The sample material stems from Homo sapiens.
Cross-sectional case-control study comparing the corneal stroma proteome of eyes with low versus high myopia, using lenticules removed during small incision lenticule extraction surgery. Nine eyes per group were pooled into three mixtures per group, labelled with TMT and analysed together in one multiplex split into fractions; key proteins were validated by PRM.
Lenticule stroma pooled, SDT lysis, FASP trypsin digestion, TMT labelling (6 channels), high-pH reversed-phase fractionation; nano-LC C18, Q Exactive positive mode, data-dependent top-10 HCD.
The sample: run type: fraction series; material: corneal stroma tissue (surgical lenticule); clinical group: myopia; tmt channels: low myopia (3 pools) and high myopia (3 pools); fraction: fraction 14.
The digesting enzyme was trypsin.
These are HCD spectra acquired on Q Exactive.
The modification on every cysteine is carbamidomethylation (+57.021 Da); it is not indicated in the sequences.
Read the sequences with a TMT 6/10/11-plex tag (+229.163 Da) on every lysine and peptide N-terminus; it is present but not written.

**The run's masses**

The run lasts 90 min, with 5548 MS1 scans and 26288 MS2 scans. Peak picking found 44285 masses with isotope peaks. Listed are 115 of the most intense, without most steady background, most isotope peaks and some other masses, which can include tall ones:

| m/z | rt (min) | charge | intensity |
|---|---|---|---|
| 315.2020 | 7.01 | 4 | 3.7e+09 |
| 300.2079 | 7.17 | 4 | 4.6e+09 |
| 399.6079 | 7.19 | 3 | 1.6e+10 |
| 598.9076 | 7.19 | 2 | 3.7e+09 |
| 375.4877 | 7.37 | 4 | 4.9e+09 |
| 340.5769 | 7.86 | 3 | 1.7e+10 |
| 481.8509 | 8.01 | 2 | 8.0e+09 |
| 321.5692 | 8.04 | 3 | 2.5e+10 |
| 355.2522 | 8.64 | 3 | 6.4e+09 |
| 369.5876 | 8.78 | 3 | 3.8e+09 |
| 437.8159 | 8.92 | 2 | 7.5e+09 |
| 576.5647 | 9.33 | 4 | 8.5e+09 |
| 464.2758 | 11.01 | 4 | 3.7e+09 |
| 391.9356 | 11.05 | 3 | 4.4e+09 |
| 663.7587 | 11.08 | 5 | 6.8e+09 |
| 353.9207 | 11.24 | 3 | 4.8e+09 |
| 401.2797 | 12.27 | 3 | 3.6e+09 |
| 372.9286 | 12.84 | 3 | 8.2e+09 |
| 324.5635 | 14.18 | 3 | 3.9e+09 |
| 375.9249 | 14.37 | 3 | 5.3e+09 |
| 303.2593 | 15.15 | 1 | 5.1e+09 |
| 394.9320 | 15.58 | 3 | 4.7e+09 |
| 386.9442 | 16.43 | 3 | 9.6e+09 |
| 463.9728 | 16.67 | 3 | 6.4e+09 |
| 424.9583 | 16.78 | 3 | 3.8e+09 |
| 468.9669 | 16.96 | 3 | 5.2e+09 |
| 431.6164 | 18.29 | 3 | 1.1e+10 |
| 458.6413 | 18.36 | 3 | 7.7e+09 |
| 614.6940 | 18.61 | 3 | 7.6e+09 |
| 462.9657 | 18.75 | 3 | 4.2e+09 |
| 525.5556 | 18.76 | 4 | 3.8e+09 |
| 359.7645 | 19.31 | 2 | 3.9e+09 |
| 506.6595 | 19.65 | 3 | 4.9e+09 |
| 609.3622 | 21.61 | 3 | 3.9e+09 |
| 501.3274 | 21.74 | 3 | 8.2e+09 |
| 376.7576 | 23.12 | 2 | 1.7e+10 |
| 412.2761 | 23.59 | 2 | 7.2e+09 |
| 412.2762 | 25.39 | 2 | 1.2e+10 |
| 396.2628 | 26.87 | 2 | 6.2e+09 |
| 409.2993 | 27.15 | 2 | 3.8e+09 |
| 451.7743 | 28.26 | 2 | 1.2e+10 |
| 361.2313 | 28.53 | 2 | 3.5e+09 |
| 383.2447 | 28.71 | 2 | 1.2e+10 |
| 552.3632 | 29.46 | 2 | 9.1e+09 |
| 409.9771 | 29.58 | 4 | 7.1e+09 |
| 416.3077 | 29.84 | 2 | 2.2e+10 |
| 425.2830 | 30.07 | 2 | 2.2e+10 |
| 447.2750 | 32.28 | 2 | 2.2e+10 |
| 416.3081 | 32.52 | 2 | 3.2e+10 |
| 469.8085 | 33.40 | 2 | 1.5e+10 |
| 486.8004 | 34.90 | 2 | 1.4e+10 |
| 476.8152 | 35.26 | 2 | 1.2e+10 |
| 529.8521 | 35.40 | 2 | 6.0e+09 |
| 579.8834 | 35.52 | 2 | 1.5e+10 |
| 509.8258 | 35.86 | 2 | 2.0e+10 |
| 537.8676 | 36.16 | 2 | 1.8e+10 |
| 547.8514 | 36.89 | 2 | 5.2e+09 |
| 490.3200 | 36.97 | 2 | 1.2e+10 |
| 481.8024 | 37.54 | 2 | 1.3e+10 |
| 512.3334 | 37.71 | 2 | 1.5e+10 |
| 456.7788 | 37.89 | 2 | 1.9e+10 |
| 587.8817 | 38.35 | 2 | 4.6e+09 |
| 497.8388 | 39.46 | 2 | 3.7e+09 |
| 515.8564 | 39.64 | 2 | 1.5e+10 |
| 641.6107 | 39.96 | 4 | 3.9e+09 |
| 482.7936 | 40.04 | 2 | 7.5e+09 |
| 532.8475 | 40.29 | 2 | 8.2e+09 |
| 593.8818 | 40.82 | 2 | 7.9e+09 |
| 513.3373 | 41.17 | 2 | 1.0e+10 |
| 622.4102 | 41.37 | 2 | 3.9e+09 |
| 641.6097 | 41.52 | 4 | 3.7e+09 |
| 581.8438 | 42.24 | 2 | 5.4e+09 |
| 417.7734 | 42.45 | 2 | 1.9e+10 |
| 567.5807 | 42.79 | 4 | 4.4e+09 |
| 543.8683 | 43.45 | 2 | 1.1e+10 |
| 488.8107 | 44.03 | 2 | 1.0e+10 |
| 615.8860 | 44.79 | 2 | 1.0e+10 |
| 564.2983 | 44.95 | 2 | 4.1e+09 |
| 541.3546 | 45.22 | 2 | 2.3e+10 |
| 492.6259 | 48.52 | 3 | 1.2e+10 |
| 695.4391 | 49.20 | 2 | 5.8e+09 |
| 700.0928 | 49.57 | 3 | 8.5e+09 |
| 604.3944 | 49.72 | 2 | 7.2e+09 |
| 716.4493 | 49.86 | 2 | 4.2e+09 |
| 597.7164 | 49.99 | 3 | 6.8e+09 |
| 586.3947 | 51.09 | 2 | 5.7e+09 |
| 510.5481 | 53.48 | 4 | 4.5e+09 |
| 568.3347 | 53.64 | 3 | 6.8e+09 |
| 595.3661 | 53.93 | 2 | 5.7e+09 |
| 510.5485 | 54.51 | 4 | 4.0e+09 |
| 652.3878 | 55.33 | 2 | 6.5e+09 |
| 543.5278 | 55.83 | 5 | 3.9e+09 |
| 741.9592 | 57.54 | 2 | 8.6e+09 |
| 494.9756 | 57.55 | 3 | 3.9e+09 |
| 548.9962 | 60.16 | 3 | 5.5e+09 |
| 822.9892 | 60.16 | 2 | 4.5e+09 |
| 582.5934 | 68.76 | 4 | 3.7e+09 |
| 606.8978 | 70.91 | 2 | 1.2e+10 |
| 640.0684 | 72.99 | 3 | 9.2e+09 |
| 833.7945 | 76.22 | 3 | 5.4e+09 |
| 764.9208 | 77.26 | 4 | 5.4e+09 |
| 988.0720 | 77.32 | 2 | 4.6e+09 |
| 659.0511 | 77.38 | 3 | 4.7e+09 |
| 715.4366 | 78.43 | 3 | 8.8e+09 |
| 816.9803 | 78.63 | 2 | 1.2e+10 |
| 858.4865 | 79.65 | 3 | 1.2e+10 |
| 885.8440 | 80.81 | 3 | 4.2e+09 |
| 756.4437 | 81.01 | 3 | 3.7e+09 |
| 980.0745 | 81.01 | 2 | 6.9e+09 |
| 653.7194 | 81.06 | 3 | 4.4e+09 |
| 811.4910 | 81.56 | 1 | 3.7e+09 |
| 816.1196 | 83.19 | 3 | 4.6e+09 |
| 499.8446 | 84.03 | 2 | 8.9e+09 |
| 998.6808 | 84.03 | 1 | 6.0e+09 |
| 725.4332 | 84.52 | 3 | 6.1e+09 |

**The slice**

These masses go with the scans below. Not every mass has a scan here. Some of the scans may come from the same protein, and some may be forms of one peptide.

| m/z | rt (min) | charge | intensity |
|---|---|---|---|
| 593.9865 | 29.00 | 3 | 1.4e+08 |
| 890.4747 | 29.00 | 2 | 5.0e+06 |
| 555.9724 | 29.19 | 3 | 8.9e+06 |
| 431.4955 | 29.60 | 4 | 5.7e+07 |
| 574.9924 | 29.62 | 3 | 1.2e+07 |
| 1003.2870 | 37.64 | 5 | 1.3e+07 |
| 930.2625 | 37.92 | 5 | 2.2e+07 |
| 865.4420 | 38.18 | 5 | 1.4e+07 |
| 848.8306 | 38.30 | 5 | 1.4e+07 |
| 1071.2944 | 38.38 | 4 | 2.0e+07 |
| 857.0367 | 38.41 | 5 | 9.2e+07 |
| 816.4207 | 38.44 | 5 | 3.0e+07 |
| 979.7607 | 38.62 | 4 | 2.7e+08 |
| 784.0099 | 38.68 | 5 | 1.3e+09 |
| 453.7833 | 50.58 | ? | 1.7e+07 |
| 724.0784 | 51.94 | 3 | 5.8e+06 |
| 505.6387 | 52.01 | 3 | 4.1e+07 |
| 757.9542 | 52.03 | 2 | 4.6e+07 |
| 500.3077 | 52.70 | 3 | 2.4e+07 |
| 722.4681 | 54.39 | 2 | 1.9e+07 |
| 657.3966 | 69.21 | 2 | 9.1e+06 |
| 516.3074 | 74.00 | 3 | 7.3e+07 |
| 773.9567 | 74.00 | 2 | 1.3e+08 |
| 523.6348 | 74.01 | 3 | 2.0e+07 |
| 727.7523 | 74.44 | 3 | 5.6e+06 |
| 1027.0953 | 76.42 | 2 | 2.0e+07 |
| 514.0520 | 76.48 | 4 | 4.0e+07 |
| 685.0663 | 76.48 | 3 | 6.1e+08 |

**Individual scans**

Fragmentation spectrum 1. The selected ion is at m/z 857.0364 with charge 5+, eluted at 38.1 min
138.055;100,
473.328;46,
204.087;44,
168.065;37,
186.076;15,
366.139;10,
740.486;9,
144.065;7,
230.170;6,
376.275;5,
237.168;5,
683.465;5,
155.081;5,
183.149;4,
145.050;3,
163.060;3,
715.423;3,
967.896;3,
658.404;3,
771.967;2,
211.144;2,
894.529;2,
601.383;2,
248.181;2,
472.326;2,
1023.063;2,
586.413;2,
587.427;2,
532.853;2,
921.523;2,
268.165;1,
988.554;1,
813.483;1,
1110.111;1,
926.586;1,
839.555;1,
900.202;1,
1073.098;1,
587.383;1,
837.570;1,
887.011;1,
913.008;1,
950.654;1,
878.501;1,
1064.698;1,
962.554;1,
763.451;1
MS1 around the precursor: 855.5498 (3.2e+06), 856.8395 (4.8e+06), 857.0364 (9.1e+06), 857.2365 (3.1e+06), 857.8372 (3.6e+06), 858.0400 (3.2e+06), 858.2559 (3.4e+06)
Assigned peaks:
376.275 y1
473.328 y2
237.168 y2++
586.413 y3
683.465 y4
740.486 y5
839.555 y6
926.586 y7
587.427 b1
837.570 b3
950.654 b4
1064.698 b5
532.853 b5++
601.383 b6++
658.404 b7++
715.423 b8++
771.967 b9++
887.011 b11++
763.451 b9-NH3++
813.483 b10-H2O++
878.501 b11-NH3++
921.523 b12-H2O++
138.055 HexNAc fragment
144.065 HexNAc fragment
168.065 HexNAc-2H2O
186.076 HexNAc-H2O
204.087 HexNAc
366.139 HexHexNAc
900.202 Y0+++
967.896 Y1+++
155.081 internal GP
183.149 internal PL-CO
211.144 internal PL
268.165 internal GPL
230.170 tag ion
Possible peptides: {"KLHINHNN[+1581.5551]LTESVGPLPK with an M+1 precursor": "high, 90%"}

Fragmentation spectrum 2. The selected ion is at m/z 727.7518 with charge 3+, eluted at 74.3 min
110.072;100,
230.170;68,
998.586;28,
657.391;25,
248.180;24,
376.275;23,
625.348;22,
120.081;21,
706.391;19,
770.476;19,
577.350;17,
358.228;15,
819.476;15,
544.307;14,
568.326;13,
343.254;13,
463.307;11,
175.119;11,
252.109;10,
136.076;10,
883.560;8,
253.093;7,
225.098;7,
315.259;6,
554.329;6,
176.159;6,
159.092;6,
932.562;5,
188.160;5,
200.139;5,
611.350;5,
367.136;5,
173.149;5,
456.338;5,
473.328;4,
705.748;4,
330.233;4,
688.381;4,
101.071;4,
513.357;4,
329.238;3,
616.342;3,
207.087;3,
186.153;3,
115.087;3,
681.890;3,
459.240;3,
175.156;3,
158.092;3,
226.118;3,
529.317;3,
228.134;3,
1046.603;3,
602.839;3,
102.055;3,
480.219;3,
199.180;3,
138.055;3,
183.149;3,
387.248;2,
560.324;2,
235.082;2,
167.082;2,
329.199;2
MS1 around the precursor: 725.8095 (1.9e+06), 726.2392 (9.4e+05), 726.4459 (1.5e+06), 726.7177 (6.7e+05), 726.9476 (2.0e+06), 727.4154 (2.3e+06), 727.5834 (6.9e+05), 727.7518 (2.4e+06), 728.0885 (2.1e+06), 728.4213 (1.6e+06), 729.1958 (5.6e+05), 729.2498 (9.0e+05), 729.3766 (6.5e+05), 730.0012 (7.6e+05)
Assigned peaks:
376.275 y1
463.307 y2
577.350 y3
706.391 y4
819.476 y5
932.562 y6
1046.603 y7
358.228 b1
544.307 b2
657.391 b3
770.476 b4
883.560 b5
998.586 b6
568.326 b7++
625.348 b8++
681.890 b9++
560.324 y3-NH3
688.381 y4-H2O
616.342 b8-H2O++
330.233 a1
200.139 internal NL-CO
225.098 internal DH-CO
228.134 internal NL
252.109 internal HN
253.093 internal DH
367.136 internal DHN
480.219 internal LDHN
101.071 imm. Q
102.055 imm. E
110.072 imm. H
159.092 imm. W
230.170 tag ion
Possible peptides: {"QWLILDHNLLENSK": "very high, 99%"}

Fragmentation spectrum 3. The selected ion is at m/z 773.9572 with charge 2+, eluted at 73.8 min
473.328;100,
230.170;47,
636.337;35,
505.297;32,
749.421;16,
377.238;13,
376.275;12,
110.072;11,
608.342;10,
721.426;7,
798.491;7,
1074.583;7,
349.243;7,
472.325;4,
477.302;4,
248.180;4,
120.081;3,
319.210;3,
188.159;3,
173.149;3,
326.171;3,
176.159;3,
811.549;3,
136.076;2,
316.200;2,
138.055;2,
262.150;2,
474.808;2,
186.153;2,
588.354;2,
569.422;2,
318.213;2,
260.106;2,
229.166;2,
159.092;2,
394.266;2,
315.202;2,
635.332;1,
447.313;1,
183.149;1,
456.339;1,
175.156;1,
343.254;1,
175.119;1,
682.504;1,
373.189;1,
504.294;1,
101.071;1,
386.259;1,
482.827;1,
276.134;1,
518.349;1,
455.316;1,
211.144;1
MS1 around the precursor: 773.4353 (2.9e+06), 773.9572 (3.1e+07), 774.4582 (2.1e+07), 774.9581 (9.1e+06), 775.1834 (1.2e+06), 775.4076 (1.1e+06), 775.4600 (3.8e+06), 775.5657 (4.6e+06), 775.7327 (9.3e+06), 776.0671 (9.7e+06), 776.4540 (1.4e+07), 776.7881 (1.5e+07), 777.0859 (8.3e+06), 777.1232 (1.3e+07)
Assigned peaks:
376.275 y1
473.328 y2
588.354 y3
798.491 y5
377.238 b1
505.297 b2
636.337 b3
749.421 b4
1074.583 b7
455.316 y2-H2O
349.243 a1
477.302 a2
608.342 a3
721.426 a4
183.149 internal IP-CO
211.144 internal IP
260.106 internal QM
326.171 internal PLD
373.189 internal QMI
101.071 imm. Q
120.081 imm. F
230.170 tag ion
Possible peptides: {"FQMIPLDPK": "very high, 99%"}

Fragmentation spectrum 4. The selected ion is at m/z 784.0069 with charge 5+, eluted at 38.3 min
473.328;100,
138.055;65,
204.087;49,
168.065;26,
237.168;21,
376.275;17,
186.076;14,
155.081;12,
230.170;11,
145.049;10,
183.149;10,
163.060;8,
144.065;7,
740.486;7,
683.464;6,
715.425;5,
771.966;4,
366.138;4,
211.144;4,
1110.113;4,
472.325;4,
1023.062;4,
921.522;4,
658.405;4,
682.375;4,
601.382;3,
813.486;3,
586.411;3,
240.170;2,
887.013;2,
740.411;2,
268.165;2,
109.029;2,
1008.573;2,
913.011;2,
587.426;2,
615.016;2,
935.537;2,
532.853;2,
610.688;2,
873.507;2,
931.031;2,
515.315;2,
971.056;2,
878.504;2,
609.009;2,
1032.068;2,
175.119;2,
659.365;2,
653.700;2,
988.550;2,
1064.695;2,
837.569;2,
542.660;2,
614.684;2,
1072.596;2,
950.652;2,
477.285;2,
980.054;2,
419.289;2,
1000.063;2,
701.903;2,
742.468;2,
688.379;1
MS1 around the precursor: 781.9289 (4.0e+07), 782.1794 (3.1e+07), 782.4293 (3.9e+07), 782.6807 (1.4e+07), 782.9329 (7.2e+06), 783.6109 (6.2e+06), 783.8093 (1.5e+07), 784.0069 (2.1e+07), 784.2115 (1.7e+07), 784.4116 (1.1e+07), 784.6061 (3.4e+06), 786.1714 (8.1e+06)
Assigned peaks: -
Possible peptides: no confident match

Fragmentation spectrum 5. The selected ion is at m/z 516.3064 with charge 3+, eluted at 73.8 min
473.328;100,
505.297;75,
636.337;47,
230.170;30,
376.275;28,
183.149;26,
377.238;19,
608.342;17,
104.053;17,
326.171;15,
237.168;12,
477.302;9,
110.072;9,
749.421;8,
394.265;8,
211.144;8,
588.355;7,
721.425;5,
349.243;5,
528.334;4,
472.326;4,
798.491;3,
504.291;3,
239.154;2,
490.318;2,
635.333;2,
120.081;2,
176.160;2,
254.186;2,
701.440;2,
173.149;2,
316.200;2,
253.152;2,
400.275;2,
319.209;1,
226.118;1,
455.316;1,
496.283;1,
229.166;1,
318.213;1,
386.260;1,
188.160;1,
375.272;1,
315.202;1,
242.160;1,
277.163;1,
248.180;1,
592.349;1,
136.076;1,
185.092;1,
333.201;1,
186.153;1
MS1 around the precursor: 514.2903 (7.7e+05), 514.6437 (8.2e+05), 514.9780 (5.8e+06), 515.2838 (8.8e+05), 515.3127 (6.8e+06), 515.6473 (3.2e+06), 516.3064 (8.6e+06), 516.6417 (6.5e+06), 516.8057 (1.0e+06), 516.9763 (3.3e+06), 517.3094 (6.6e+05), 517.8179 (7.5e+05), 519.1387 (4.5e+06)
Same neutral mass as scan 3, in a different charge state and at about the same time. Recurring here: that scan's b1, b2, b3, b4, y1, y2, y3 and y5.
Assigned peaks:
376.275 y1
473.328 y2
237.168 y2++
588.355 y3
701.440 y4
798.491 y5
377.238 b1
505.297 b2
636.337 b3
749.421 b4
455.316 y2-H2O
349.243 a1
477.302 a2
608.342 a3
721.425 a4
183.149 internal IP-CO
211.144 internal IP
326.171 internal PLD
104.053 imm. M
120.081 imm. F
230.170 tag ion
Possible peptides: {"FQMIPLDPK": "very high, 99%"}

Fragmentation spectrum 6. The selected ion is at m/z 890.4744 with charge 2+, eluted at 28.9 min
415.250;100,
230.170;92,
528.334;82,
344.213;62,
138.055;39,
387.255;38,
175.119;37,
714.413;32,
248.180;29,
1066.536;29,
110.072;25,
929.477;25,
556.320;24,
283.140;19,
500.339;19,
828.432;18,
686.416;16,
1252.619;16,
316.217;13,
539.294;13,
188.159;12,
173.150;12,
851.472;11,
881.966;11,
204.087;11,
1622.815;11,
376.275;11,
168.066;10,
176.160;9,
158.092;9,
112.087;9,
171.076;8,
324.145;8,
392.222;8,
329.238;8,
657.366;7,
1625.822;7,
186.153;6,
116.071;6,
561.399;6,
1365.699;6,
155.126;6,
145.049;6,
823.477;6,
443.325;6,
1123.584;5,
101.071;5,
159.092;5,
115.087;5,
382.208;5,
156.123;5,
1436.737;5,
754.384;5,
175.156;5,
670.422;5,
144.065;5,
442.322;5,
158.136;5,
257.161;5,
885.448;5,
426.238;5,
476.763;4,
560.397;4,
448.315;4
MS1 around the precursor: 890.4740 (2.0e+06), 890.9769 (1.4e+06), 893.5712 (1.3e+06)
Assigned peaks:
175.119 y1
556.320 y5
657.366 y6
828.432 y8
929.477 y9
1066.536 y10
1252.619 y11
1365.699 y12
1436.737 y13
344.213 b1
415.250 b2
528.334 b3
714.413 b4
851.472 b5
1123.584 b8
158.092 y1-NH3
257.161 y2-NH3
539.294 y5-NH3
754.384 y7-NH3
316.217 a1
387.255 a2
500.339 a3
686.416 a4
823.477 a5
881.966 prec-NH3++
283.140 internal PGQ
324.145 internal WH
382.208 internal PGQV
101.071 imm. Q
110.072 imm. H
112.087 imm. R-NH3
159.092 imm. W
230.170 tag ion
Possible peptides: {"NALWHTGNTPGQVR": "very high, 99%"}

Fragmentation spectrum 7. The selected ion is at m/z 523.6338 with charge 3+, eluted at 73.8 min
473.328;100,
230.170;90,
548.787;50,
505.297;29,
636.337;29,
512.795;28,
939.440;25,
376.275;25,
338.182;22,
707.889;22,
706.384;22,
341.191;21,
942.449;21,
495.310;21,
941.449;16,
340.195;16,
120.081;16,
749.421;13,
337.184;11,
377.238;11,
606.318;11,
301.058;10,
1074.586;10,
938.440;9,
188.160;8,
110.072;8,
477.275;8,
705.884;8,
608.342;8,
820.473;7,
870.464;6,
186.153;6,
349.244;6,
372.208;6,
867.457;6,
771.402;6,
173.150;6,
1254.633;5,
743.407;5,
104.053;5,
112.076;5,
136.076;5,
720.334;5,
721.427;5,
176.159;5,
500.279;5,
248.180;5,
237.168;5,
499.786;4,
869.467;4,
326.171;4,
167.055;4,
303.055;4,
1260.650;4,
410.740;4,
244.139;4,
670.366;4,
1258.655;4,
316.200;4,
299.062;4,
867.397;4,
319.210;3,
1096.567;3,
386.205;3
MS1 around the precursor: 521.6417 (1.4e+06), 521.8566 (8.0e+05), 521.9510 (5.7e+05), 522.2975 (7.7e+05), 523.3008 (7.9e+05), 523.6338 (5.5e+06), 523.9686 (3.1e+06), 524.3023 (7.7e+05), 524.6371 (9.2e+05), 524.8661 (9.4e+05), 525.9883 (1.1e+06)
Compared with scan 3, this peptide measures about 21.98 Da heavier. Recurring here: scan 3's b1, b2, b3, b4, y1 and y2. Shifted by that mass: that scan's b7 to 1096.567, y5 to 820.473.
Assigned peaks:
376.275 y1
473.328 y2
237.168 y2++
820.473 y5
410.740 y5++
377.238 b1
505.297 b2
636.337 b3
749.421 b4
1096.567 b7
349.244 a1
608.342 a3
721.427 a4
104.053 imm. M
120.081 imm. F
230.170 tag ion
Possible peptides: {"FQMIPLDPK and a sodium ion in place of a proton (+21.982 Da), position not fixed by the fragments": "high, 90%"}

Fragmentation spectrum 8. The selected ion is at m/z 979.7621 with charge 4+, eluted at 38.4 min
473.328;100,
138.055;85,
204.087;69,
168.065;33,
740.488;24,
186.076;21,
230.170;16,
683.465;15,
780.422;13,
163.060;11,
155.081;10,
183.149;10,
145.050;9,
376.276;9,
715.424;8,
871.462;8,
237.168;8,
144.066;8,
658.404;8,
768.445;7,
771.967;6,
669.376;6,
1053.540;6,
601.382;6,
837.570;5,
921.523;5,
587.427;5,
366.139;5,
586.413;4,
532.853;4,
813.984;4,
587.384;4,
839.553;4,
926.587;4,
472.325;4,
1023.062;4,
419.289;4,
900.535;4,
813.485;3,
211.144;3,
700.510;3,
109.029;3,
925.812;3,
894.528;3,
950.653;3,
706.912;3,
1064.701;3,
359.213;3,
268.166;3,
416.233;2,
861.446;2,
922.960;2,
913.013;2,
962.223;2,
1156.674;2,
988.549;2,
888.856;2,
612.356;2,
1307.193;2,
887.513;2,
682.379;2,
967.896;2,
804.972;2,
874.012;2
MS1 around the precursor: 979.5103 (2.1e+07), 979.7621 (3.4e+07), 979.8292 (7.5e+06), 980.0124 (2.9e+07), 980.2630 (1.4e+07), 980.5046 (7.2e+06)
Assigned peaks: -
Possible peptides: none found

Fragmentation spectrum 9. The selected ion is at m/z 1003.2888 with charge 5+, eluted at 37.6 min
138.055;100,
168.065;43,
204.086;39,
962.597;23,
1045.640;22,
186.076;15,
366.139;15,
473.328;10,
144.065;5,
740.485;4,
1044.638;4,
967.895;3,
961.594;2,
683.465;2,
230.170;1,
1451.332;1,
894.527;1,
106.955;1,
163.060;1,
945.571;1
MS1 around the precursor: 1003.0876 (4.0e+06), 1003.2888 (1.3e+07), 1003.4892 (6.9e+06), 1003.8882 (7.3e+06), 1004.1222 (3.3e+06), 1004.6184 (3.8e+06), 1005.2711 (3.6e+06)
Assigned peaks: -
Possible peptides: no peptide assigned

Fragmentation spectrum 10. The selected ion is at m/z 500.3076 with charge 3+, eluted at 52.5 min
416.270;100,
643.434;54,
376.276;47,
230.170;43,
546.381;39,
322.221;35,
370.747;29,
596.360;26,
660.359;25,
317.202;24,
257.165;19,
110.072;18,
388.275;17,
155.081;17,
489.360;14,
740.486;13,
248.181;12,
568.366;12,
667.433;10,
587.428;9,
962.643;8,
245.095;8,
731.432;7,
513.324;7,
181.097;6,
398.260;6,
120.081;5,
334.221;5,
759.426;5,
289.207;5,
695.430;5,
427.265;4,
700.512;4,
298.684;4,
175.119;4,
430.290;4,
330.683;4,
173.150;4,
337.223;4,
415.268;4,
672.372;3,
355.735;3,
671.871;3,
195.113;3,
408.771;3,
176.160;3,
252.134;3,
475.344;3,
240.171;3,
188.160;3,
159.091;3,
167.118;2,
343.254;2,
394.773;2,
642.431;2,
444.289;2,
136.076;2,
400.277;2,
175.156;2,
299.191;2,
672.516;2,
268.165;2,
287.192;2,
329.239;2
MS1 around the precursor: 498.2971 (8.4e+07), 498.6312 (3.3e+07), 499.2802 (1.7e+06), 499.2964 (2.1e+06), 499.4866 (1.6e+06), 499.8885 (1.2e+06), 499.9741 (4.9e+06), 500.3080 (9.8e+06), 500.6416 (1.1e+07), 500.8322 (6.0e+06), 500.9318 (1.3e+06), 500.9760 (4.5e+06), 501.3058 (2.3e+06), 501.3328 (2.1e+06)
Assigned peaks:
376.276 y1
489.360 y2
546.381 y3
643.434 y4
322.221 y4++
740.486 y5
370.747 y5++
317.202 b1
416.270 b2
513.324 b3
660.359 b4
759.426 b5
398.260 b2-H2O
596.360 b4-CH4SO
695.430 b5-CH4SO
289.207 a1
388.275 a2
731.432 a5
155.081 internal PG
167.118 internal PP-CO
195.113 internal PP
245.095 internal PM[+15.9949]
252.134 internal PPG
268.165 internal PGI
230.170 tag ion
Possible peptides: {"SVPM[+15.9949]VPPGIK": "very high, 99%"}

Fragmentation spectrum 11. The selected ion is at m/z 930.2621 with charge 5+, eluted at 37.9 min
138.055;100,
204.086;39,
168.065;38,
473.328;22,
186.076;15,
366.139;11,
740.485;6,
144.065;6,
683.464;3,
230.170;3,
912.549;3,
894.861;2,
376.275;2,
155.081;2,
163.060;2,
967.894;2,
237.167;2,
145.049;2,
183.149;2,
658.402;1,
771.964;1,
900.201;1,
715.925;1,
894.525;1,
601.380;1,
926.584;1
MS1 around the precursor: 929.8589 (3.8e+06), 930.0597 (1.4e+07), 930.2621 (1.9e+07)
Assigned peaks:
376.275 y1
473.328 y2
237.167 y2++
683.464 y4
740.485 y5
926.584 y7
601.380 b6++
658.402 b7++
771.964 b9++
138.055 HexNAc fragment
144.065 HexNAc fragment
168.065 HexNAc-2H2O
186.076 HexNAc-H2O
204.086 HexNAc
366.139 HexHexNAc
900.201 Y0+++
967.894 Y1+++
155.081 internal GP
230.170 tag ion
Possible peptides: {"KLHINHNN[+1946.6873]LTESVGPLPK with an M+2 precursor": "high, 90%"}

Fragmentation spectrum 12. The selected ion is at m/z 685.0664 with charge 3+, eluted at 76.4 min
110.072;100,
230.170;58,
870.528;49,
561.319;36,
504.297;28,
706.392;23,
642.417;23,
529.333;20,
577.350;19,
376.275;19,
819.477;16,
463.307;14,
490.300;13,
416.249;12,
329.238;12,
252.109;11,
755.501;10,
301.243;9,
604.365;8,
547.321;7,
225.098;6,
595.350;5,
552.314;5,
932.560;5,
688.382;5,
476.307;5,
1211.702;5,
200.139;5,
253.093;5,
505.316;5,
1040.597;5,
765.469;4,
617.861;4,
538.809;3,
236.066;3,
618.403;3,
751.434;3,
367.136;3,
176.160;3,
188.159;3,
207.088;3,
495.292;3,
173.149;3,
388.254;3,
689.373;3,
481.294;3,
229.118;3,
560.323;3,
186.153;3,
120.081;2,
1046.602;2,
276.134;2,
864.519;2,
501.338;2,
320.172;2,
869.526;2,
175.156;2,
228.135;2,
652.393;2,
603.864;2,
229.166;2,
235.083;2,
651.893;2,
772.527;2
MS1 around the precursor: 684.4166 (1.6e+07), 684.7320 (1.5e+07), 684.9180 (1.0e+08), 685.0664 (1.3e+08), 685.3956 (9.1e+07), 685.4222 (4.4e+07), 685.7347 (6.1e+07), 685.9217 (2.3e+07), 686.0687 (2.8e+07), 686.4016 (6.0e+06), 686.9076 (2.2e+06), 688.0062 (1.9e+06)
Compared with scan 2, this peptide measures about 128.06 Da lighter. Recurring here: scan 2's y1, y2, y3, y4, y5, y6 and y7. Shifted by that mass: scan 2's b2 to 416.249 (b1 here), b3 to 529.333 (b2 here), b4 to 642.417 (b3 here), b5 to 755.501 (b4 here), b6 to 870.528 (b5 here).
Assigned peaks:
376.275 y1
463.307 y2
577.350 y3
706.392 y4
819.477 y5
932.560 y6
1046.602 y7
416.249 b1
529.333 b2
642.417 b3
755.501 b4
870.528 b5
504.297 b6++
561.319 b7++
617.861 b8++
560.323 y3-NH3
688.382 y4-H2O
495.292 b6-H2O++
552.314 b7-H2O++
388.254 a1
501.338 a2
200.139 internal NL-CO
225.098 internal DH-CO
228.135 internal NL
229.118 internal LD
252.109 internal HN
253.093 internal DH
367.136 internal DHN
110.072 imm. H
230.170 tag ion
Possible peptides: {"WLILDHNLLENSK": "very high, 99%"}

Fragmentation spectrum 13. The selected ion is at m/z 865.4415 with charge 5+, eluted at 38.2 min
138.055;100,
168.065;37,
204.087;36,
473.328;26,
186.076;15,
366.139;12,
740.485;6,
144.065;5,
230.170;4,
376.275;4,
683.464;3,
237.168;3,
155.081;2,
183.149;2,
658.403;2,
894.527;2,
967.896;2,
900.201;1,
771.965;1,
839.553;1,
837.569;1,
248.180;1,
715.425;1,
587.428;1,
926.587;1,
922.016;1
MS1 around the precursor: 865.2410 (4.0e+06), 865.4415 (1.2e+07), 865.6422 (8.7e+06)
Assigned peaks:
376.275 y1
473.328 y2
237.168 y2++
683.464 y4
740.485 y5
839.553 y6
926.587 y7
587.428 b1
837.569 b3
658.403 b7++
715.425 b8++
771.965 b9++
922.016 b12-NH3++
138.055 HexNAc fragment
144.065 HexNAc fragment
168.065 HexNAc-2H2O
186.076 HexNAc-H2O
204.087 HexNAc
366.139 HexHexNAc
900.201 Y0+++
967.896 Y1+++
155.081 internal GP
230.170 tag ion
Possible peptides: {"KLHINHNN[+1622.5816]LTESVGPLPK with an M+2 precursor": "high, 90%"}

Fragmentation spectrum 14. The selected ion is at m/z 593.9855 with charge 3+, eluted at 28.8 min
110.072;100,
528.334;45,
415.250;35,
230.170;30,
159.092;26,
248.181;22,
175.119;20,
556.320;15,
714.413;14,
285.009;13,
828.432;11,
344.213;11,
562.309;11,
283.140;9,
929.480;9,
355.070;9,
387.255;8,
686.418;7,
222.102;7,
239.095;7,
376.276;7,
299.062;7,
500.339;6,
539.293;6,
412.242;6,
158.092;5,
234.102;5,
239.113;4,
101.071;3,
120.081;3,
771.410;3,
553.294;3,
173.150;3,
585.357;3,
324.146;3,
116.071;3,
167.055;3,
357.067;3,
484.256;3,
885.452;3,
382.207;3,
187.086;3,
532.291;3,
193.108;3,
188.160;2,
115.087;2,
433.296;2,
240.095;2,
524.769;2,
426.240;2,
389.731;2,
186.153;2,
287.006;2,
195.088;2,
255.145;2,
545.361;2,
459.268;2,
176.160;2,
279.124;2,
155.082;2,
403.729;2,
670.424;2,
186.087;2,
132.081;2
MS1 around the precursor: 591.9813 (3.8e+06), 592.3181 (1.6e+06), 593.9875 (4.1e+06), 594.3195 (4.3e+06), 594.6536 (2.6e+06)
The same neutral mass as scan 6, at another charge and at about the same time. Shared peaks include scan 6's b1, b2, b3, b4, y1, y5, y8 and y9.
Assigned peaks:
175.119 y1
459.268 y4
556.320 y5
771.410 y7
828.432 y8
929.480 y9
344.213 b1
415.250 b2
528.334 b3
714.413 b4
426.240 b5++
158.092 y1-NH3
539.293 y5-NH3
524.769 y10-H2O++
553.294 b8-H2O++
387.255 a2
500.339 a3
686.418 a4
155.082 internal PG
186.087 internal GQ
239.113 internal HT
283.140 internal PGQ
324.146 internal WH
382.207 internal PGQV
101.071 imm. Q
110.072 imm. H
159.092 imm. W
230.170 tag ion
Possible peptides: {"NALWHTGNTPGQVR": "very high, 99%"}

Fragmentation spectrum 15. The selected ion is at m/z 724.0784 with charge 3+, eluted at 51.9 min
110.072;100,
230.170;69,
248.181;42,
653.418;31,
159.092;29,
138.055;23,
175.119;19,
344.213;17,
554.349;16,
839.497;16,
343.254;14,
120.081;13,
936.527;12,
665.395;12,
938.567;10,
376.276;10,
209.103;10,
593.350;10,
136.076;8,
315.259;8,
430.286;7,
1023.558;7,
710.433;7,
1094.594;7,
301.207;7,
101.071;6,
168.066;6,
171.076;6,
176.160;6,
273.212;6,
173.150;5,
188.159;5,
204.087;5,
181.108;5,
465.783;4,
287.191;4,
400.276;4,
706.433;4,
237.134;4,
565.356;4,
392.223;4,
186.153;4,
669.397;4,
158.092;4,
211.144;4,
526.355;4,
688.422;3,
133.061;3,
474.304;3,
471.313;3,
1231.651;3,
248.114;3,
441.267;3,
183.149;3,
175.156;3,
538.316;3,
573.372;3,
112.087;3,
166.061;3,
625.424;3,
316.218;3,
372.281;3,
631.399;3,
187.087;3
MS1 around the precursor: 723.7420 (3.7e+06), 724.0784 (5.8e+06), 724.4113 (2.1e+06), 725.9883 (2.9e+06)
Assigned peaks:
175.119 y1
474.304 y4
573.372 y5
287.191 y5++
710.433 y6
936.527 y8
1023.558 y9
1094.594 y10
1231.651 y11
344.213 b1
441.267 b2
554.349 b3
653.418 b4
839.497 b5
938.567 b6
538.316 b7++
158.092 y1-NH3
316.218 a1
526.355 a3
625.424 a4
181.108 internal HA-CO
183.149 internal PL-CO
209.103 internal HA
211.144 internal PL
237.134 internal VH
110.072 imm. H
112.087 imm. R-NH3
159.092 imm. W
230.170 tag ion
Possible peptides: {"NPLVWVHASPEHVVVTR with an M+1 precursor": "very high, 99%"}

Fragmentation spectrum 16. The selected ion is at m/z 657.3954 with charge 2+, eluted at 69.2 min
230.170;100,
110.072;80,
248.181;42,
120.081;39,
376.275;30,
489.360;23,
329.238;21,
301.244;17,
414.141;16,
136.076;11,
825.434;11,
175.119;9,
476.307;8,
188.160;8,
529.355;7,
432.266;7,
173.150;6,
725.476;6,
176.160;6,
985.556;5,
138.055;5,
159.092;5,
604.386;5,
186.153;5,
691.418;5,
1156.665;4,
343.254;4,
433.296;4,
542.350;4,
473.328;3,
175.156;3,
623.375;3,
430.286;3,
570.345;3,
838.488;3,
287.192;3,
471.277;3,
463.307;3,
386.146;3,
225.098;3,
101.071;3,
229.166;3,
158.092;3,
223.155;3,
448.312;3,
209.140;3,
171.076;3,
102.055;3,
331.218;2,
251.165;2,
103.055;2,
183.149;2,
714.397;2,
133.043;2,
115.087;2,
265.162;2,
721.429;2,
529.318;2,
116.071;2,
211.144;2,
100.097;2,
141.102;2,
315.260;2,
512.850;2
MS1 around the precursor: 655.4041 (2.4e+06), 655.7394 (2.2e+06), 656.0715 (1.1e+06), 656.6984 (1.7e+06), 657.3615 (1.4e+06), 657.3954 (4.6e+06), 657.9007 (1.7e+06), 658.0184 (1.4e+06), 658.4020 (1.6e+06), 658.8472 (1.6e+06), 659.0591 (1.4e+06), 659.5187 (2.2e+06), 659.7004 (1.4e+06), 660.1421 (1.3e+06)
Assigned peaks:
376.275 y1
489.360 y2
604.386 y3
691.418 y4
838.488 y5
985.556 y6
329.238 b1
476.307 b2
623.375 b3
825.434 b5
301.244 a1
448.312 a2
120.081 imm. F
230.170 tag ion
Possible peptides: {"VFFSDLK": "very high, 99%"}

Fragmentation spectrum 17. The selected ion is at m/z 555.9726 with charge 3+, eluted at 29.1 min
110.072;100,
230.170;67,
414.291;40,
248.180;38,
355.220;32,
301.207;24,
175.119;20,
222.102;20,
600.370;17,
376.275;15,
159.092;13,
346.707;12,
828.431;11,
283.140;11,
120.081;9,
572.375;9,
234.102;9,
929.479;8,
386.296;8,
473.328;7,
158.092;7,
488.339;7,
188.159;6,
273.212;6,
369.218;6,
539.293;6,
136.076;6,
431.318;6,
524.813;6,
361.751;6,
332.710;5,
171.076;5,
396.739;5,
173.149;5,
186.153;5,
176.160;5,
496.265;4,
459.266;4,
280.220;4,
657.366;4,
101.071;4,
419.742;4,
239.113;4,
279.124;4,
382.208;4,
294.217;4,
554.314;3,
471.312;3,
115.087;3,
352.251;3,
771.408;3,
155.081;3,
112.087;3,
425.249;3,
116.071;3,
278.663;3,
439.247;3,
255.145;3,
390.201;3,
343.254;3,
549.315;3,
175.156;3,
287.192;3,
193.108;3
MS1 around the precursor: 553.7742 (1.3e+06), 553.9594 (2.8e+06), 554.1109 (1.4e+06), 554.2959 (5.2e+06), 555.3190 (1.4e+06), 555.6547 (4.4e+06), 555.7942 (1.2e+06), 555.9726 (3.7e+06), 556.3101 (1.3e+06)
Relative to scan 6, the neutral mass is about 114.04 Da lighter. The peaks in common include that scan's y1, y6, y8 and y9. Shifted by that mass: scan 6's b2 to 301.207 (b1 here), b3 to 414.291 (b2 here), b4 to 600.370 (b3 here).
Assigned peaks:
175.119 y1
459.266 y4
278.663 y5++
657.366 y6
771.408 y7
828.431 y8
929.479 y9
301.207 b1
414.291 b2
600.370 b3
369.218 b4++
419.742 b5++
158.092 y1-NH3
539.293 y5-NH3
439.247 b6-H2O++
496.265 b7-H2O++
273.212 a1
386.296 a2
572.375 a3
155.081 internal PG
239.113 internal HT
283.140 internal PGQ
382.208 internal PGQV
101.071 imm. Q
110.072 imm. H
112.087 imm. R-NH3
159.092 imm. W
230.170 tag ion
Possible peptides: {"ALWHTGNTPGQVR": "very high, 99%"}

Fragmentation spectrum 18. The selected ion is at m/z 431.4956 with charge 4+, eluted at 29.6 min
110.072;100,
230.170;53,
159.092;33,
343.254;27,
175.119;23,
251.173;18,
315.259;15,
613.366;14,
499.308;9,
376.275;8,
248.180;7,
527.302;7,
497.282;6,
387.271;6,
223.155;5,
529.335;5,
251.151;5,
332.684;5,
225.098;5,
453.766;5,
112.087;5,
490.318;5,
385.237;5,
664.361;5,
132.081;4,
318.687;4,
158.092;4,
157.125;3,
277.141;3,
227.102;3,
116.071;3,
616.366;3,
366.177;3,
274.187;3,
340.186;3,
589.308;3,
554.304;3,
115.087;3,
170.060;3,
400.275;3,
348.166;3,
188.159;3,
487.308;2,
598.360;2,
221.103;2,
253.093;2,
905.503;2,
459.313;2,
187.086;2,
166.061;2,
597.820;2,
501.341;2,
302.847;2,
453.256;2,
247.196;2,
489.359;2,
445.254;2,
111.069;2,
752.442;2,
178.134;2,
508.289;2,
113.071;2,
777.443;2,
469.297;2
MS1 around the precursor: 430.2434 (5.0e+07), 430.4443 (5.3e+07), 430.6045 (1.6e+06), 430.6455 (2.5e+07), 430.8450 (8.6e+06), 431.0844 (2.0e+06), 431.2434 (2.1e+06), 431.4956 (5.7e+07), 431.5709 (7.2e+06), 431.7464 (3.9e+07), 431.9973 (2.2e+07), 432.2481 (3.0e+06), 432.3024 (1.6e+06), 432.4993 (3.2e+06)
Assigned peaks:
175.119 y1
274.187 y2
387.271 y3
613.366 y5
385.237 y6++
453.766 y7++
302.847 y7+++
497.282 y8++
554.304 y9++
597.820 y10++
343.254 b1
529.335 b2
616.366 b3
158.092 y1-NH3
752.442 y6-NH3
445.254 y7-NH3++
589.308 y10-NH3++
598.360 b3-H2O
315.259 a1
501.341 a2
225.098 internal SH
227.102 internal PE
340.186 internal PEL
110.072 imm. H
112.087 imm. R-NH3
159.092 imm. W
230.170 tag ion
Possible peptides: {"LWSNSHRPELVR": "very high, 99%"}

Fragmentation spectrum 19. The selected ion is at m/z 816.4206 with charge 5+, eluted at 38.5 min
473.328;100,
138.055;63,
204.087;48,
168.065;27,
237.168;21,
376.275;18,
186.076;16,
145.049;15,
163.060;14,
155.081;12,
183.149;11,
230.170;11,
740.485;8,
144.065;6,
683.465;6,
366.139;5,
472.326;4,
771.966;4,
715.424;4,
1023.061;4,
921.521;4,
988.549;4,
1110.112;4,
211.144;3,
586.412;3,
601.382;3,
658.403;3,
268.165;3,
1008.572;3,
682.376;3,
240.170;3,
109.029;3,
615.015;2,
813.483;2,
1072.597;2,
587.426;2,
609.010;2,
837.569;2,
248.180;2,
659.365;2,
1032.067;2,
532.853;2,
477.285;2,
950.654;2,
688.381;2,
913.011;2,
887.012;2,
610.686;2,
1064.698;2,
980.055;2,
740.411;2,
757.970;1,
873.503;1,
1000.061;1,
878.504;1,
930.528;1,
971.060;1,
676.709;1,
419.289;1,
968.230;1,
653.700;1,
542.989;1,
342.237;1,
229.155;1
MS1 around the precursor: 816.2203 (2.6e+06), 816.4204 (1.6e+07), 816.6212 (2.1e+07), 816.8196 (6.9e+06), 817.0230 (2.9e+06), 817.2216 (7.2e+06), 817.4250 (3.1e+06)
Assigned peaks: -
Possible peptides: not identified

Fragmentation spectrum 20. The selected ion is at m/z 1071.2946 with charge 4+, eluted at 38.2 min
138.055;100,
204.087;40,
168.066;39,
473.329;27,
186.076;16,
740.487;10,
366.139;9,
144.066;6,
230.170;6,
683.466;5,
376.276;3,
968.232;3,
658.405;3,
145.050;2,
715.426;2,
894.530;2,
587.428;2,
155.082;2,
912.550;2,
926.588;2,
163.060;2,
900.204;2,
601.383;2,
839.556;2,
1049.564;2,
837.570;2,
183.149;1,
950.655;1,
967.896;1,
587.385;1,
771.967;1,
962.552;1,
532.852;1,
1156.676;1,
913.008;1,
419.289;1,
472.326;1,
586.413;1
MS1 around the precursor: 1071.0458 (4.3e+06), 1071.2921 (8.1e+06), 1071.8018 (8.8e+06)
Assigned peaks:
376.276 y1
473.329 y2
586.413 y3
683.466 y4
740.487 y5
839.556 y6
926.588 y7
1156.676 y9
587.428 b1
837.570 b3
419.289 b3++
950.655 b4
532.852 b5++
601.383 b6++
658.405 b7++
715.426 b8++
771.967 b9++
138.055 HexNAc fragment
144.066 HexNAc fragment
168.066 HexNAc-2H2O
186.076 HexNAc-H2O
204.087 HexNAc
366.139 HexHexNAc
900.204 Y0+++
967.896 Y1+++
155.082 internal GP
230.170 tag ion
968.232 Y1+++ M+1
Possible peptides: {"KLHINHNN[+1581.5551]LTESVGPLPK with an M+2 precursor": "high, 90%"}

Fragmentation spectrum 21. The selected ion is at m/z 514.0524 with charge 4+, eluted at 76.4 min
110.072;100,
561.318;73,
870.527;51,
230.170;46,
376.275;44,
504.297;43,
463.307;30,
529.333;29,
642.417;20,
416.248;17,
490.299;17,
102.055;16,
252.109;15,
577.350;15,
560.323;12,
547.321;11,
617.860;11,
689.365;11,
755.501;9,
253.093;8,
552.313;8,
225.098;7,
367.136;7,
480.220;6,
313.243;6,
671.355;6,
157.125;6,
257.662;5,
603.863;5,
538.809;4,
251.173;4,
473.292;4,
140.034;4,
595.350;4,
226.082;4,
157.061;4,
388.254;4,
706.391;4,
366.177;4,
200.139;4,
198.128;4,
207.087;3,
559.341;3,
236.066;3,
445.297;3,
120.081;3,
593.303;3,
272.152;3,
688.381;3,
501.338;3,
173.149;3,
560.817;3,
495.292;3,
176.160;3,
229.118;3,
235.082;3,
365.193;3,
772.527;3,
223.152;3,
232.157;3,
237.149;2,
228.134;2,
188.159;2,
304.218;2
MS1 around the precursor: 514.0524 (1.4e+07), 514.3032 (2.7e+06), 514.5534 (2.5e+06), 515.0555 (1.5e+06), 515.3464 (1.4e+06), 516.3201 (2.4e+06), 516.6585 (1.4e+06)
Same neutral mass as scan 12, at another charge and at about the same time. Recurring here: scan 12's b5, b6++, b7++, b8++, y1, y2, y3 and y4.
Assigned peaks:
376.275 y1
463.307 y2
232.157 y2++
577.350 y3
706.391 y4
416.248 b1
529.333 b2
642.417 b3
755.501 b4
870.527 b5
504.297 b6++
561.318 b7++
617.860 b8++
445.297 y2-H2O
223.152 y2-H2O++
559.341 y3-H2O
560.323 y3-NH3
688.381 y4-H2O
689.365 y4-NH3
495.292 b6-H2O++
552.313 b7-H2O++
388.254 a1
501.338 a2
200.139 internal NL-CO
225.098 internal DH-CO
228.134 internal NL
229.118 internal LD
252.109 internal HN
253.093 internal DH
365.193 internal HNL
366.177 internal LDH
367.136 internal DHN
480.220 internal LDHN
102.055 imm. E
110.072 imm. H
230.170 tag ion
Possible peptides: {"WLILDHNLLENSK": "very high, 99%"}

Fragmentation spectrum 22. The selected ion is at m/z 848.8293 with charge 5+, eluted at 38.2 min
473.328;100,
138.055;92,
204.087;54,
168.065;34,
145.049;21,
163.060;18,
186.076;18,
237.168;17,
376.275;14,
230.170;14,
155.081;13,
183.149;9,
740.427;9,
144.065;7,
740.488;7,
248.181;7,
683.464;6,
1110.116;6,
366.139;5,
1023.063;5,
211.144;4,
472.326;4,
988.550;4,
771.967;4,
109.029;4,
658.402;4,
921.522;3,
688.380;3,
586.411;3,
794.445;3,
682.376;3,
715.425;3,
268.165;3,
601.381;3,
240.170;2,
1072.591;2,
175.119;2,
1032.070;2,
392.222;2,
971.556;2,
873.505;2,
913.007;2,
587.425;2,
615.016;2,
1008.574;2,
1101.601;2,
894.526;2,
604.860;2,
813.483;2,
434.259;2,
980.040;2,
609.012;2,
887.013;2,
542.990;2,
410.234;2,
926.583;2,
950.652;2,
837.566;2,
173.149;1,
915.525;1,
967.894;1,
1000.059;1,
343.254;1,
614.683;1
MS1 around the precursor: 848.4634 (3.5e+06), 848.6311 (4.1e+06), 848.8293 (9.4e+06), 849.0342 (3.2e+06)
Assigned peaks: -
Possible peptides: unidentified

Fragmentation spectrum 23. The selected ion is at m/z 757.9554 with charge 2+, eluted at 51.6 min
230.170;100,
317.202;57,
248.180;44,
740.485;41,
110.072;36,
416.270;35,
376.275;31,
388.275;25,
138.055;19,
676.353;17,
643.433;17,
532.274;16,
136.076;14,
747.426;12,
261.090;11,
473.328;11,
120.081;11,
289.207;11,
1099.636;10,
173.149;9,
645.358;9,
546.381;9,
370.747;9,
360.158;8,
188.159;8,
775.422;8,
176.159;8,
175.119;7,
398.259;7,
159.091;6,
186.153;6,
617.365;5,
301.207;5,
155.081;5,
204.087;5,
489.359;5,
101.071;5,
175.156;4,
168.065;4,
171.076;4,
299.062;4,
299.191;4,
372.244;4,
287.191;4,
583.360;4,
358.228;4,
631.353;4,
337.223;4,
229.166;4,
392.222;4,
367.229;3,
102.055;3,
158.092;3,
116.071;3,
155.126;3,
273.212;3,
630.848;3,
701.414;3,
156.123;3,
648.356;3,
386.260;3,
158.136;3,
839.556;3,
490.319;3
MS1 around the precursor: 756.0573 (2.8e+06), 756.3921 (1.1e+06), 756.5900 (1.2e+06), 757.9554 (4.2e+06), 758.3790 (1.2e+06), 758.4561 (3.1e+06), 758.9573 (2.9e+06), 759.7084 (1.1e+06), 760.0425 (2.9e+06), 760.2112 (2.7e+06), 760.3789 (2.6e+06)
Against scan 10, this peptide measures about 16.00 Da heavier. Recurring here: that scan's b1, b2, y1, y2, y3, y4, y5 and y5++. Shifted by that mass: scan 10's b4 to 676.353, b5 to 775.422.
Assigned peaks:
376.275 y1
489.359 y2
546.381 y3
643.433 y4
740.485 y5
370.747 y5++
839.556 y6
1099.636 y8
317.202 b1
416.270 b2
676.353 b4
775.422 b5
398.259 b2-H2O
289.207 a1
388.275 a2
648.356 a4
747.426 a5
360.158 internal VP[+15.9949]M[+15.9949]
230.170 tag ion
Possible peptides: {"SVP[+15.9949]M[+15.9949]VPPGIK": "high, 90%"}

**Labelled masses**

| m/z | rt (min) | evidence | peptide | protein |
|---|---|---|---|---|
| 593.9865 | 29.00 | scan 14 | NALWHTGNTPGQVR | THBS1 (or a close relative) |
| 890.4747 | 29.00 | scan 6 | NALWHTGNTPGQVR | THBS1 (or a close relative) |
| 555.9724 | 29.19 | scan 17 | ALWHTGNTPGQVR | THBS1 (or a close relative) |
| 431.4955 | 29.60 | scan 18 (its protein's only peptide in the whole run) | LWSNSHRPELVR | AKR1C2 (rests on one peptide) |
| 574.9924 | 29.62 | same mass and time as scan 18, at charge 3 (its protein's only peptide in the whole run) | LWSNSHRPELVR | AKR1C2 (rests on one peptide) |
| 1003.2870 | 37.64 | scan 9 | unknown | - |
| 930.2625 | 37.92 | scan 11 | KLHINHNN[+1946.6873]LTESVGPLPK with an M+2 precursor | LUM |
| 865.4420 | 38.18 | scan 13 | KLHINHNN[+1622.5816]LTESVGPLPK with an M+2 precursor | LUM |
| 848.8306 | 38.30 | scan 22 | unknown | - |
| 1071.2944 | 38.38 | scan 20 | KLHINHNN[+1581.5551]LTESVGPLPK with an M+2 precursor | LUM |
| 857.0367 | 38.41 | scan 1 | KLHINHNN[+1581.5551]LTESVGPLPK with an M+1 precursor | LUM |
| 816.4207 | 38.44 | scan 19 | unknown | - |
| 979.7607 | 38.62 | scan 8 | unknown | - |
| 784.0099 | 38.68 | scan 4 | unknown | - |
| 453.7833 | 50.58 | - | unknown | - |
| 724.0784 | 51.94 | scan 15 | NPLVWVHASPEHVVVTR with an M+1 precursor | ITIH4 |
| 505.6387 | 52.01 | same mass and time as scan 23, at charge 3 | SVP[+15.9949]M[+15.9949]VPPGIK | LUM |
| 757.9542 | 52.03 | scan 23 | SVP[+15.9949]M[+15.9949]VPPGIK | LUM |
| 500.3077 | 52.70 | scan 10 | SVPM[+15.9949]VPPGIK | LUM |
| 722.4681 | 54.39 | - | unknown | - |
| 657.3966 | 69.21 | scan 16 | VFFSDLK | THBS1 |
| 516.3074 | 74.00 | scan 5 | FQMIPLDPK | THBS1 |
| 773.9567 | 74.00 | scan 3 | FQMIPLDPK | THBS1 |
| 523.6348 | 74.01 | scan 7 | FQMIPLDPK, carrying a sodium ion in place of a proton (+21.982 Da) at an undetermined site | THBS1 |
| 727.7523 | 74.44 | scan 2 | QWLILDHNLLENSK | LUM |
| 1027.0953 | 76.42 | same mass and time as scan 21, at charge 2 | WLILDHNLLENSK | LUM |
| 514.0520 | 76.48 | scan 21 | WLILDHNLLENSK | LUM |
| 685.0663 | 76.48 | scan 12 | WLILDHNLLENSK | LUM |

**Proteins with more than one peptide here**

- Scans 1, 2, 10, 11, 12, 13, 20, 21 and 23: 4 peptides of Lumican (LUM, P51884). These scans cover residues 60-69, 93-106 and 120-137 of its 338 residues.
- Scans 3, 5, 6, 7, 14, 16 and 17: 4 peptides of Thrombospondin-1 (THBS1, P07996). These scans cover residues 960-968, 1078-1091 and 1158-1164 of its 1170 residues. 2 of the peptides could also come from a close relative.